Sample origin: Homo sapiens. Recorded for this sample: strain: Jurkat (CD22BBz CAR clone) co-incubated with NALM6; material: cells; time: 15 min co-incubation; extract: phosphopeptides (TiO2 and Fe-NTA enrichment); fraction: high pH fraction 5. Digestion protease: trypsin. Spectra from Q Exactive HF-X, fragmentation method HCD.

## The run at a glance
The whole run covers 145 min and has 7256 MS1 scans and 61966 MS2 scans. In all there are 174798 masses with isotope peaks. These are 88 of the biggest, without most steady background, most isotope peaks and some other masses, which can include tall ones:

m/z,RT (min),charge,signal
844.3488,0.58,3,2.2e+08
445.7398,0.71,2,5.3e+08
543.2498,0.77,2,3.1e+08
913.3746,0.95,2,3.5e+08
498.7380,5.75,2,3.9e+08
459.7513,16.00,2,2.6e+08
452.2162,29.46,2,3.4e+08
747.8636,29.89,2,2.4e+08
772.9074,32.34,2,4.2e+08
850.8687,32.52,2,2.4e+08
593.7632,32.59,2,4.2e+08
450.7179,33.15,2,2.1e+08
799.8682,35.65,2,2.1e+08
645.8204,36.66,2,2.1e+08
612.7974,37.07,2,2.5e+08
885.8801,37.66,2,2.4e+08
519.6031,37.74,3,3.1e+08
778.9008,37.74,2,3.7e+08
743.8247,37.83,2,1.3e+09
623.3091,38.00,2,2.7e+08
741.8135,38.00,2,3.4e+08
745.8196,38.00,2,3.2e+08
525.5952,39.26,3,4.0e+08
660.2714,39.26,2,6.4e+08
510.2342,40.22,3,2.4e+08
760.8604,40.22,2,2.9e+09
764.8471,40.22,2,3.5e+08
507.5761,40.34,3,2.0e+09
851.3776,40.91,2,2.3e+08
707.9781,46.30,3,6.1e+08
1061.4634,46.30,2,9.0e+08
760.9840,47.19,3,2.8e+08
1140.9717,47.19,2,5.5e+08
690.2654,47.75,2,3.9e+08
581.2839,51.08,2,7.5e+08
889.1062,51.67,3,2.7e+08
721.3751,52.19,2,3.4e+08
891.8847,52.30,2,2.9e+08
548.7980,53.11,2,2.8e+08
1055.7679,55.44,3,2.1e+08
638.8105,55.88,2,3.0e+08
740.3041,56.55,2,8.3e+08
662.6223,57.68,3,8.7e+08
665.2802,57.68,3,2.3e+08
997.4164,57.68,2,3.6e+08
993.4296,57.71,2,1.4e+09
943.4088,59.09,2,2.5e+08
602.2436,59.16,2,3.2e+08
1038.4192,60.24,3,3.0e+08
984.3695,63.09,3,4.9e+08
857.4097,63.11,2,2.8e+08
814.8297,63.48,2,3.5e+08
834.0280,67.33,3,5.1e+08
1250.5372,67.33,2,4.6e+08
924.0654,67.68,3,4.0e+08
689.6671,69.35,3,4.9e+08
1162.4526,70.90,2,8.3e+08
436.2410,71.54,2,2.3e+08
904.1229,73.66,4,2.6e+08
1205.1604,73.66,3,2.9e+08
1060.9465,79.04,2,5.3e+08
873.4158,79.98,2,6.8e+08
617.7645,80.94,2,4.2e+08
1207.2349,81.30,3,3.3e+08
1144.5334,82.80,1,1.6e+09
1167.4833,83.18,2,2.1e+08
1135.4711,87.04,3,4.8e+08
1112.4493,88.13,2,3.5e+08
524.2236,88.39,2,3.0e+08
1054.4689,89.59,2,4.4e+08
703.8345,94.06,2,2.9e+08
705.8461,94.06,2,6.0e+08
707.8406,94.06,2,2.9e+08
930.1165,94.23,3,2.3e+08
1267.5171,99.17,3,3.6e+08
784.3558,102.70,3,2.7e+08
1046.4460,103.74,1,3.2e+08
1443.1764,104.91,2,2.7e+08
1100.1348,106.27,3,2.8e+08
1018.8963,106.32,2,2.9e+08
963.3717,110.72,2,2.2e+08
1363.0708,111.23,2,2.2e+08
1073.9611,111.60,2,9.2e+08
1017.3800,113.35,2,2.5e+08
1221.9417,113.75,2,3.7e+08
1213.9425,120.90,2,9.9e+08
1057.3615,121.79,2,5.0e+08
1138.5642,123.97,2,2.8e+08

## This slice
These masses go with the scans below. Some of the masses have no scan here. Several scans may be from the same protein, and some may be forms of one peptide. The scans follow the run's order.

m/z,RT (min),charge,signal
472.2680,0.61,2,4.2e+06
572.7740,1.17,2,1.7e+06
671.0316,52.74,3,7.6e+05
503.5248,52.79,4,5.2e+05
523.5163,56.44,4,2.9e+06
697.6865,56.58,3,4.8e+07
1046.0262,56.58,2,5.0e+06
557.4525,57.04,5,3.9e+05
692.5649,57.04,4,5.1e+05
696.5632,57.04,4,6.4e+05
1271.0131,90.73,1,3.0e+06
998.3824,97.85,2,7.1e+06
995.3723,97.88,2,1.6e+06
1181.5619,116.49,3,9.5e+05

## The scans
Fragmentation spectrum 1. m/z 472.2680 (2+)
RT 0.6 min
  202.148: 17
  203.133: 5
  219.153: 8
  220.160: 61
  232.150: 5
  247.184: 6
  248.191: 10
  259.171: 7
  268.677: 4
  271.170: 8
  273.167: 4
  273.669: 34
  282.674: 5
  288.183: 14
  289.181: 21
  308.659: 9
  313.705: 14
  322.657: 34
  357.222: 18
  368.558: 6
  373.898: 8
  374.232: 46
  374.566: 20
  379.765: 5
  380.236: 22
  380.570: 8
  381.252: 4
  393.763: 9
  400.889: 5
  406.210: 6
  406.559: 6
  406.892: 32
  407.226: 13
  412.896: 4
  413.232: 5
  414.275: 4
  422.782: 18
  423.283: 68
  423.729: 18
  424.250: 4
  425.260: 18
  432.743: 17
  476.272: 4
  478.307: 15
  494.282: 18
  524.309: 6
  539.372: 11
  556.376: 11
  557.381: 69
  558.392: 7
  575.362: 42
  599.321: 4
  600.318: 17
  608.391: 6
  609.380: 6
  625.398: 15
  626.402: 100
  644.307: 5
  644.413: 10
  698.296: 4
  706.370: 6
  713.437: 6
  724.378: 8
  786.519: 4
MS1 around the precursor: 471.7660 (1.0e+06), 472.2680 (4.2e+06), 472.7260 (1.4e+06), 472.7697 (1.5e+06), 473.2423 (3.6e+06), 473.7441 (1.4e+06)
Proposed peptide: SK(+4)S(ph)PFR(+6)K(+4)
Confidence in the match: 98%
Protein: RNA-binding protein 39 (RBM39, Q14498)
Fragment annotation: {"b2-18": 202.148, "b2-17": 203.133, "b2": 220.160, "b3-98": 289.181, "y5-98(2+)": 313.705, "y6-98(2+)": 379.765, "precursor-98(2+)": 423.283, "y4-18": 539.372, "y4": 557.381, "y5-98": 626.402, "y5-18": 706.370, "y5": 724.378}

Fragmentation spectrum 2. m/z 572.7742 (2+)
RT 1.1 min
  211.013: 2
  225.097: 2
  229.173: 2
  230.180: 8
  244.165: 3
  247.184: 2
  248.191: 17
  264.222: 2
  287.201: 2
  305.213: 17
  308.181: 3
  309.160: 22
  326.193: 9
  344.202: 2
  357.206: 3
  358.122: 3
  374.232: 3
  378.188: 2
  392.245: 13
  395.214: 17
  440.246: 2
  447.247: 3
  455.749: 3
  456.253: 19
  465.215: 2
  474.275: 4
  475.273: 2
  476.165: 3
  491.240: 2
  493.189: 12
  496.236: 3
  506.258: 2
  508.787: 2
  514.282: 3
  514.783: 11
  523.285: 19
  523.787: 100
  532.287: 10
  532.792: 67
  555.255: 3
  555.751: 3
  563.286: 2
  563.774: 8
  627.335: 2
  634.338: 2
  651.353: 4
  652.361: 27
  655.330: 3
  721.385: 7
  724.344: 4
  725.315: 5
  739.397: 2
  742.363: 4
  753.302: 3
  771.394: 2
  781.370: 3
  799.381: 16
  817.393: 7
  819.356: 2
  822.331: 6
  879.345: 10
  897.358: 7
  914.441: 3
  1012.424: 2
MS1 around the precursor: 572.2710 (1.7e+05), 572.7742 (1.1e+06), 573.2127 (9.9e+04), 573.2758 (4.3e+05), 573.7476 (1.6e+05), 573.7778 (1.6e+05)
Proposed peptide: YR(+6)S(ph)PYSGPK(+4)
Confidence in the match: 99%
Protein: RNA-binding protein 39 (RBM39, Q14498)
Fragment annotation: {"y2-18": 230.180, "y2": 248.191, "y3-18": 287.201, "y3": 305.213, "b2-18": 308.181, "b2": 326.193, "y4-18": 374.232, "y4": 392.245, "b3-98": 395.214, "b3-17": 476.165, "y8(2+)": 491.240, "b3": 493.189, "precursor-98(2+)": 523.787, "precursor-18(2+)": 563.774, "y6": 652.361, "b5-98": 655.330, "y7-98": 721.385, "a5": 725.315, "b6-98": 742.363, "b5": 753.302, "b7-98": 799.381, "y7": 819.356, "b6-18": 822.331, "b7-18": 879.345, "b7": 897.358}

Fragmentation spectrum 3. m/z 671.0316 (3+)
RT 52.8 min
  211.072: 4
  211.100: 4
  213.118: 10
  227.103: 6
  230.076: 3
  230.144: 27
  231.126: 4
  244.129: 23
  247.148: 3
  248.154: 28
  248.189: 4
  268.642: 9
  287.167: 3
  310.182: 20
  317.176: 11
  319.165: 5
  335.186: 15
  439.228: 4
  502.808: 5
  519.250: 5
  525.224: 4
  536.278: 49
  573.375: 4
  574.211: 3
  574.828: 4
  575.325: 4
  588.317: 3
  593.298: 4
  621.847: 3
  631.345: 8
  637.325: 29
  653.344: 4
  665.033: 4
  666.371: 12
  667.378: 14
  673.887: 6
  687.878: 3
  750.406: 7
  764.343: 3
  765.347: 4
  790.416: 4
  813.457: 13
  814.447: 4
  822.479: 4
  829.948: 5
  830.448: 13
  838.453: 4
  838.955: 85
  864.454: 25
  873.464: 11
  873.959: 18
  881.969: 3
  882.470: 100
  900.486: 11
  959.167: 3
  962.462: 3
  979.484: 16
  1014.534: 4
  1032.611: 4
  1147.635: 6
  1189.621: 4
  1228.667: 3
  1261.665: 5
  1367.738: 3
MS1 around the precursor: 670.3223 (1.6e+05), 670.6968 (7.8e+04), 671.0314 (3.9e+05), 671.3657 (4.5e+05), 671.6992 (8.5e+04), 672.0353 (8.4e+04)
Proposed peptide: DK(+4)SPVR(+6)EPIDNLTPEER(+6)
Confidence in the match: 99%
Protein: RNA-binding protein 39 (RBM39, Q14498)
Fragment annotation: {"internal EP": 227.103, "internal DN": 230.076, "b2-18": 230.144, "b2-17": 231.126, "b2": 248.154, "y4(2+)": 268.642, "y2": 310.182, "b3-18": 317.176, "y5(2+)": 319.165, "b3": 335.186, "y3": 439.228, "y4-17": 519.250, "y4": 536.278, "b11(2+)": 631.345, "y5": 637.325, "precursor-18(3+)": 665.033, "b12(2+)": 687.878, "y6": 750.406, "y13(2+)": 790.416, "b7": 822.479, "y14-18(2+)": 829.948, "y14-17(2+)": 830.448, "y14(2+)": 838.955, "y7": 864.454, "y15-18(2+)": 873.464, "y15-17(2+)": 873.959, "y15(2+)": 882.470, "y8-17": 962.462, "y8": 979.484, "b9": 1032.611, "b10": 1147.635, "y10": 1189.621, "b11": 1261.665}

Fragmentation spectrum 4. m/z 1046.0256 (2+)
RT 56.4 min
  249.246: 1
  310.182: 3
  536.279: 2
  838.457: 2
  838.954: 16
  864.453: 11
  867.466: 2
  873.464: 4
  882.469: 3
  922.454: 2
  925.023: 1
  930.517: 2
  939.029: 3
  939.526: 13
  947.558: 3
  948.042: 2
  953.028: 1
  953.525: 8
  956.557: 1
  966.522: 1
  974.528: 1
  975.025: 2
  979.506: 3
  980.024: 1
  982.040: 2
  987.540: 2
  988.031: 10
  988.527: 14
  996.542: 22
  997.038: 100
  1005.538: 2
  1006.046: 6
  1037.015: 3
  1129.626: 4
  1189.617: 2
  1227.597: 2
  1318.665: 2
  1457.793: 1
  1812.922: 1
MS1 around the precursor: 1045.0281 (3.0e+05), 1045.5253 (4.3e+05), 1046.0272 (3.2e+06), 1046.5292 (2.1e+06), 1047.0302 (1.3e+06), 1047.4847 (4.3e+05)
Compared with scan 3, the neutral mass is about 79.96 Da heavier. Recurring here: that scan's y2, y4, y7, y10 and y14(2+). Shifted by that mass, divided by the ion's charge: scan 3's b10 to 1227.597, y15(2+) to 922.454.
Proposed peptide: DK(+4)S(ph)PVR(+6)EPIDNLTPEER(+6)
Confidence in the match: 99%
Protein: RNA-binding protein 39 (RBM39, Q14498)
Fragment annotation: {"y2": 310.182, "y4": 536.279, "y14(2+)": 838.954, "y7": 864.453, "y15-98(2+)": 873.464, "y15(2+)": 922.454, "y16-98(2+)": 939.526, "y16-18(2+)": 979.506, "precursor-98(2+)": 997.038, "precursor-18(2+)": 1037.015, "b10-98": 1129.626, "y10": 1189.617, "b10": 1227.597, "y11": 1318.665, "b13-98": 1457.793}

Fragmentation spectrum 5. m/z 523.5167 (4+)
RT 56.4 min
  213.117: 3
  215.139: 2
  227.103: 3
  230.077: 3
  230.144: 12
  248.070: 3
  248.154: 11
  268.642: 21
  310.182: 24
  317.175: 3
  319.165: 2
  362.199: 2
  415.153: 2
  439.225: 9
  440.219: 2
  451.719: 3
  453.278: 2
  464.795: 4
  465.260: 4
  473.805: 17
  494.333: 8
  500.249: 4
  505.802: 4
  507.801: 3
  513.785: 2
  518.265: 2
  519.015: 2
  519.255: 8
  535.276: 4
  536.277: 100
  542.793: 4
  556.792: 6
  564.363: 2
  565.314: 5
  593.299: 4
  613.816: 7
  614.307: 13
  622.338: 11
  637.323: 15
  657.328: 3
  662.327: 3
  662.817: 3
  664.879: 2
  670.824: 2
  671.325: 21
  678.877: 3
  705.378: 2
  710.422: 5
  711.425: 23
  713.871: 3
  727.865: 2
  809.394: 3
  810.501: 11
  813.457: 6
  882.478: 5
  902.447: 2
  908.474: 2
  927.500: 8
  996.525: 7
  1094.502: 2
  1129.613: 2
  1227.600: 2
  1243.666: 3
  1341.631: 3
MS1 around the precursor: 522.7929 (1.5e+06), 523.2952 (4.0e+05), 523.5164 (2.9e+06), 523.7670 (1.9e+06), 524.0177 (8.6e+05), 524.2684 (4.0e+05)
Same neutral mass as scan 4, at another charge and at about the same time. Recurring here: that scan's b10, y2 and y4.
Proposed peptide: DK(+4)S(ph)PVR(+6)EPIDNLTPEER(+6)
Confidence in the match: 99%
Protein: RNA-binding protein 39 (RBM39, Q14498)
Fragment annotation: {"internal LT": 215.139, "internal EP": 227.103, "internal DN": 230.077, "b2-18": 230.144, "b2": 248.154, "y4(2+)": 268.642, "y2": 310.182, "b3-98": 317.175, "y5(2+)": 319.165, "b3": 415.153, "y3": 439.225, "b7(2+)": 451.719, "b8(2+)": 500.249, "b9-98(2+)": 507.801, "y4-18": 518.265, "precursor-18(4+)": 519.015, "y4": 536.277, "b9(2+)": 556.792, "b10-98(2+)": 565.314, "b10(2+)": 614.307, "b11-98(2+)": 622.338, "y5": 637.323, "b11-18(2+)": 662.327, "b11-17(2+)": 662.817, "b11(2+)": 671.325, "b12-98(2+)": 678.877, "b12(2+)": 727.865, "b7": 902.447, "b10-98": 1129.613, "b10": 1227.600, "b11-98": 1243.666, "b11": 1341.631}

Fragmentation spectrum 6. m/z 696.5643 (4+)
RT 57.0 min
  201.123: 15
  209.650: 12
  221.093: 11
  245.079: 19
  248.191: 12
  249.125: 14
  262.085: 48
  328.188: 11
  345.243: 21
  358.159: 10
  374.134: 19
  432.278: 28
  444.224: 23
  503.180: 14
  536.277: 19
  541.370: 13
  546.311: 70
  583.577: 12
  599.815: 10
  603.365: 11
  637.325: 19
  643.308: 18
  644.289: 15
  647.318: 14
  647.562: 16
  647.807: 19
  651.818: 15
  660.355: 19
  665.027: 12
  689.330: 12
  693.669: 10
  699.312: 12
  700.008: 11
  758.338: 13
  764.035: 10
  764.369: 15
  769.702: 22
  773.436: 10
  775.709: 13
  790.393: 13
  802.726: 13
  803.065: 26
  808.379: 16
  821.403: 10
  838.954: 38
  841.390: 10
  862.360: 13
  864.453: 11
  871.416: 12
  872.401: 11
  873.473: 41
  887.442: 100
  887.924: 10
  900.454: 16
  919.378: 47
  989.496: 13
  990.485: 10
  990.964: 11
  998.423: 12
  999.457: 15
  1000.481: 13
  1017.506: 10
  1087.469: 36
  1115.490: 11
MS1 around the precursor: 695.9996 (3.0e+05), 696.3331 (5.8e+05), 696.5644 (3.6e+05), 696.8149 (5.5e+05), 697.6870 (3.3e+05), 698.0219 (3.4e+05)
Proposed peptide: unidentified

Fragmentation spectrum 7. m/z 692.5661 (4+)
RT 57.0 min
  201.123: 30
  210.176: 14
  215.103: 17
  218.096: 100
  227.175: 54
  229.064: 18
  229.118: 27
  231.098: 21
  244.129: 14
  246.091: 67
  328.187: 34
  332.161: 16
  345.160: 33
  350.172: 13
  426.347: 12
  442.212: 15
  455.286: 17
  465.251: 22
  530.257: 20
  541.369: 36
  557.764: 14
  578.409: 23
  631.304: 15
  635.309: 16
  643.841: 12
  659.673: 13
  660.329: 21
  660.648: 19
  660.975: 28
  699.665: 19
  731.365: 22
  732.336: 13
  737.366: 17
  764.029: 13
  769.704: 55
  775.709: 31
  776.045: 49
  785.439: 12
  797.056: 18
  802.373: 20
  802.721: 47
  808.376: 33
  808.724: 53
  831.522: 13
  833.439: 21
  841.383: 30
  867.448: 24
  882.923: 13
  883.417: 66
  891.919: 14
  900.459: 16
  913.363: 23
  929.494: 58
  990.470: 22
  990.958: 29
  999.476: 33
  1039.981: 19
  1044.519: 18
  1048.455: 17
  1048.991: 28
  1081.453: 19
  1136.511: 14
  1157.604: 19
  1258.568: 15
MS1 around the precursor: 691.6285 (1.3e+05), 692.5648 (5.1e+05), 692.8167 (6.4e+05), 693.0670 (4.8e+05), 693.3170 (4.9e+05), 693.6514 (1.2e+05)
Proposed peptide: NMVDLVNTHHLHSSS(ph)DDEDDR(+6)LK(+4)
Confidence in the match: 30%
Alternatives: NMVDLVNTHHLHS(ph)SSDDEDDR(+6)LK(+4) (30%); NMVDLVNTHHLHSS(ph)SDDEDDR(+6)LK(+4) (25%); another sequence or form (15%)
Protein: Serine/threonine-protein phosphatase 6 regulatory subunit 1 (PPP6R1, Q9UPN7)
Fragment annotation for the leading candidate: {"a2": 218.096, "b2-17": 229.064, "b2": 246.091, "internal VDL": 328.187, "b3": 345.160, "y3": 426.347, "y4": 541.369, "y18(3+)": 732.336, "y6": 785.439, "y20(3+)": 808.376, "y21(3+)": 841.383, "y15-98(2+)": 891.919, "y7": 900.459, "y17-98(2+)": 999.476, "y17(2+)": 1048.455, "y18-98(2+)": 1048.991, "y11-98": 1258.568}

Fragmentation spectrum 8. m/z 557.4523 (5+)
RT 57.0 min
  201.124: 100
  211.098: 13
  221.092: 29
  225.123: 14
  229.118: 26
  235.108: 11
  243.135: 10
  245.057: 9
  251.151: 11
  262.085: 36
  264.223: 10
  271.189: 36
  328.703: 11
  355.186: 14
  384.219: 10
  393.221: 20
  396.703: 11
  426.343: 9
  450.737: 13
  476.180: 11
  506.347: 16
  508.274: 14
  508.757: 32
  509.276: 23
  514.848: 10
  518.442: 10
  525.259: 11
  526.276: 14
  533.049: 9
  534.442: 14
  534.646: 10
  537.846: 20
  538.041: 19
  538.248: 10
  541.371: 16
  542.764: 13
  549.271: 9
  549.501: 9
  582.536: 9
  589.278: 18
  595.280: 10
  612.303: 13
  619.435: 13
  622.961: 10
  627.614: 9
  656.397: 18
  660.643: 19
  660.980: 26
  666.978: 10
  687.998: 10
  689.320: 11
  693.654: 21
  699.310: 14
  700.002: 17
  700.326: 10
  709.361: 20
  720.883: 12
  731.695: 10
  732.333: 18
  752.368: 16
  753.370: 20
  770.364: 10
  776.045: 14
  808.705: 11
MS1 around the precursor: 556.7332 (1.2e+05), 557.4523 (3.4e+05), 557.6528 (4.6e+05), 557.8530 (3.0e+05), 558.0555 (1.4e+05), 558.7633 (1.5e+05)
Proposed peptide: NM(ox)VDLVNTHHLHS(ph)SSDDEDDR(+6)LK(+4)
Confidence in the match: 50%
Alternatives: NM(ox)VDLVNTHHLHSSS(ph)DDEDDR(+6)LK(+4) (25%); NM(ox)VDLVNT(ph)HHLHSSSDDEDDR(+6)LK(+4) (15%); NM(ox)VDLVNTHHLHSS(ph)SDDEDDR(+6)LK(+4) (10%)
Protein: Serine/threonine-protein phosphatase 6 regulatory subunit 1 (PPP6R1, Q9UPN7)
Fragment annotation for the leading candidate: {"b2-17": 245.057, "b2": 262.085, "y2": 264.223, "y4(2+)": 271.189, "y5(2+)": 328.703, "y6-18(2+)": 384.219, "y6(2+)": 393.221, "y3": 426.343, "y7(2+)": 450.737, "b4": 476.180, "y22(5+)": 534.646, "y4": 541.371, "y9-18(2+)": 542.764, "b10(2+)": 589.278, "y10(2+)": 595.280, "y15(3+)": 627.614, "y5": 656.397, "y17(3+)": 699.310, "y18(3+)": 732.333}

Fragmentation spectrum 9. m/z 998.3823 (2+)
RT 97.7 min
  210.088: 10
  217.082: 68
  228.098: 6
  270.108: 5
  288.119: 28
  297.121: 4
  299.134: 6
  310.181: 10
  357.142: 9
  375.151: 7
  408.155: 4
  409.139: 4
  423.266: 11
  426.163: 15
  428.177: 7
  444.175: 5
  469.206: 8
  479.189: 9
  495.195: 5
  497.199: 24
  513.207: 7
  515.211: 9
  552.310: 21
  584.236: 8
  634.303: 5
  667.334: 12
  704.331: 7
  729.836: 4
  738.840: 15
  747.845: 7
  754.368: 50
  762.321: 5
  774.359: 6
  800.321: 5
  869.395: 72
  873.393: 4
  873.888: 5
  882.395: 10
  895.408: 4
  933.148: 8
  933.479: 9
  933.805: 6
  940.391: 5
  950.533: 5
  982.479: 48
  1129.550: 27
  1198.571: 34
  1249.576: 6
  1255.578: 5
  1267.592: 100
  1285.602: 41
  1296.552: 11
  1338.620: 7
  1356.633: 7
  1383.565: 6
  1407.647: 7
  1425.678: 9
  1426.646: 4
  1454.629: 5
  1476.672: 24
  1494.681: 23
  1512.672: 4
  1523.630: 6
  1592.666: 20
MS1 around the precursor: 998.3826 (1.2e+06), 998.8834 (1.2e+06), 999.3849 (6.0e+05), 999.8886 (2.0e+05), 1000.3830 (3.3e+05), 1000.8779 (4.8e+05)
Proposed peptide: TDASS(ph)ASS(ph)FLDSDELER(+6)
Confidence in the match: 95%
Protein: RNA-binding protein 39 (RBM39, Q14498)
Fragment annotation: {"b2": 217.082, "b3-18": 270.108, "b3": 288.119, "y2": 310.181, "b4-18": 357.142, "b4": 375.151, "y3": 423.266, "b5-98": 444.175, "b6-98": 515.211, "y4": 552.310, "y5": 667.334, "y6": 754.368, "y13-98(2+)": 762.321, "y7": 869.395, "y8": 982.479, "y9": 1129.550, "y10-98": 1198.571, "y11-98": 1285.602, "y10": 1296.552, "y12-98": 1356.633, "y11": 1383.565, "y12": 1454.629, "y13-98": 1523.630}

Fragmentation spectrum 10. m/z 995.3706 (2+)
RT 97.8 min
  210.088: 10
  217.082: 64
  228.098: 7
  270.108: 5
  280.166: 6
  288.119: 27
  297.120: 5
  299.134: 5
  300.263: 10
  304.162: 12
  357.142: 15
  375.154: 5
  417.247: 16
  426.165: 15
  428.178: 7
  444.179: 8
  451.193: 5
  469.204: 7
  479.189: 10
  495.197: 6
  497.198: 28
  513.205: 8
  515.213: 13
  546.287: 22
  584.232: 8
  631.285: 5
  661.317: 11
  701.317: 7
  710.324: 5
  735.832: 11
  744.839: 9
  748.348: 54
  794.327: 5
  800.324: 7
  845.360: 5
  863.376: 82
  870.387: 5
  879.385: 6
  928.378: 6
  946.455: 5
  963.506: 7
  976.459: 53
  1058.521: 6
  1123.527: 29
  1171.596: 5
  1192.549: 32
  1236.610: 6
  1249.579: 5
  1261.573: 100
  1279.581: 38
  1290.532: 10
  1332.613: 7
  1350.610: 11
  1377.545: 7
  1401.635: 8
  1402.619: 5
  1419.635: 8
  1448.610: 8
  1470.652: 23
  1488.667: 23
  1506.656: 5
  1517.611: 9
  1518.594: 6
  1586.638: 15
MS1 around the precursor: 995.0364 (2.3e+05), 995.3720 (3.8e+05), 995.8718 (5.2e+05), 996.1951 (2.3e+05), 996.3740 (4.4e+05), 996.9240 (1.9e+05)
Against scan 9, this peptide measures about 6.02 Da lighter. The peaks in common include that scan's b2, b3 and b4. Moved by the same mass: scan 9's y2 to 304.162, y3 to 417.247, y4 to 546.287, y5 to 661.317, y6 to 748.348.
Proposed peptide: TDASS(ph)ASS(ph)FLDSDELER
Confidence in the match: 90%
Alternatives: TDAS(ph)SASS(ph)FLDSDELER (10%)
Protein: RNA-binding protein 39 (RBM39, Q14498)
Fragment annotation for the leading candidate: {"b2": 217.082, "b3-18": 270.108, "b3": 288.119, "y2": 304.162, "b4-18": 357.142, "b4": 375.154, "y3": 417.247, "b6-98": 515.213, "y4": 546.287, "y5": 661.317, "y6": 748.348, "y7-18": 845.360, "y7": 863.376, "y8": 976.459, "y9": 1123.527, "y10-98": 1192.549, "y11-98": 1279.581, "y10": 1290.532, "y12-98": 1350.610, "y11": 1377.545, "y12": 1448.610, "y13-98": 1517.611}

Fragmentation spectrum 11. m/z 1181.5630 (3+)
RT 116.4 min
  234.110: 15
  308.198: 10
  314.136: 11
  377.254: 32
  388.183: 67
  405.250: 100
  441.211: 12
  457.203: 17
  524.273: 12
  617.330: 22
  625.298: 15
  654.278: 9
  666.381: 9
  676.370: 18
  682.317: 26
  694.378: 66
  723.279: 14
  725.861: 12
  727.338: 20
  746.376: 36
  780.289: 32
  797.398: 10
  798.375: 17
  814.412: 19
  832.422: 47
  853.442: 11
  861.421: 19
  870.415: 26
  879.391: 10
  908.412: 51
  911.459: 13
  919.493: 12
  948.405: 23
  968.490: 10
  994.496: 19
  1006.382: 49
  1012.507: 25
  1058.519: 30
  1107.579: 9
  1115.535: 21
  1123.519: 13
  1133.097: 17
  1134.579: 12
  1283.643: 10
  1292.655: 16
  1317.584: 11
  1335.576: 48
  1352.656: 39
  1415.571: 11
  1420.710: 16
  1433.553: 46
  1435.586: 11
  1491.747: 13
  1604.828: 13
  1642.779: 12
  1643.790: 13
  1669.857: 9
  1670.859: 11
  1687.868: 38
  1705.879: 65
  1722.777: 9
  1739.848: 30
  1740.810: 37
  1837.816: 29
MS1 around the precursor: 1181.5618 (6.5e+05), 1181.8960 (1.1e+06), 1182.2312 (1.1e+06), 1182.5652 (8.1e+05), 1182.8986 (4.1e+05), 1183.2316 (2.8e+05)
Proposed peptide: SPEPLGLPQSQSAQALTPPPIPN(deam)GSAPEGPAS(ph)PGSQ
Confidence in the match: 90%
Protein: Serine/threonine-protein phosphatase 6 regulatory subunit 1 (PPP6R1, Q9UPN7)
Fragment annotation: {"y2": 234.110, "internal PPI": 308.198, "b3": 314.136, "y4": 388.183, "internal PPPI": 405.250, "internal PQSQ": 441.211, "y5-98": 457.203, "b5": 524.273, "internal PPPIPN(deam)": 617.330, "y7-98": 625.298, "a7": 666.381, "b7-18": 676.370, "y8-98": 682.317, "b7": 694.378, "y7": 723.279, "y8": 780.289, "y10-98": 908.412, "b9": 919.493, "y10": 1006.382, "y13-98": 1123.519, "b11": 1134.579, "b13": 1292.655, "y15-98": 1335.576, "y15-18": 1415.571, "b14": 1420.710, "y15": 1433.553, "b15": 1491.747, "b16": 1604.828, "y18-98": 1642.779, "y18-98 iso1": 1643.790, "b17-18": 1687.868, "b17": 1705.879, "y19-98": 1739.848, "y19": 1837.816}

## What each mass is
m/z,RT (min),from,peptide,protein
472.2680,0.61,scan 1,SK(+4)S(ph)PFR(+6)K(+4),RBM39
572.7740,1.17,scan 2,YR(+6)S(ph)PYSGPK(+4),RBM39
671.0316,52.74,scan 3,DK(+4)SPVR(+6)EPIDNLTPEER(+6),RBM39
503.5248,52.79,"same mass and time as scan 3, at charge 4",DK(+4)SPVR(+6)EPIDNLTPEER(+6),RBM39
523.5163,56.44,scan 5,DK(+4)S(ph)PVR(+6)EPIDNLTPEER(+6),RBM39
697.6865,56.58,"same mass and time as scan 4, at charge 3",DK(+4)S(ph)PVR(+6)EPIDNLTPEER(+6),RBM39
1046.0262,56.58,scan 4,DK(+4)S(ph)PVR(+6)EPIDNLTPEER(+6),RBM39
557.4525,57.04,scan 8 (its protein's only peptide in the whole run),NM(ox)VDLVNTHHLHS(ph)SSDDEDDR(+6)LK(+4) (site uncertain),PPP6R1 (rests on one peptide)
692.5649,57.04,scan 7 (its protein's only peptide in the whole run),NMVDLVNTHHLHSSS(ph)DDEDDR(+6)LK(+4) (site uncertain),PPP6R1 (rests on one peptide)
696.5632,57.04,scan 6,no label,-
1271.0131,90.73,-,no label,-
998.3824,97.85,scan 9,TDASS(ph)ASS(ph)FLDSDELER(+6),RBM39
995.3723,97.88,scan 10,TDASS(ph)ASS(ph)FLDSDELER (site uncertain),RBM39
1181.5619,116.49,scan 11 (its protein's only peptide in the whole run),SPEPLGLPQSQSAQALTPPPIPN(deam)GSAPEGPAS(ph)PGSQ,PPP6R1 (rests on one peptide)

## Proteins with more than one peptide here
- Scans 1, 2, 3, 4, 5, 9 and 10: 4 peptides of RNA-binding protein 39 (RBM39, Q14498). These scans cover residues 95-103, 127-150 and 330-346 of its 530 residues.
- Scans 7, 8 and 11: 2 peptides of Serine/threonine-protein phosphatase 6 regulatory subunit 1 (PPP6R1, Q9UPN7). These scans cover residues 517-539 and 846-881 of its 881 residues.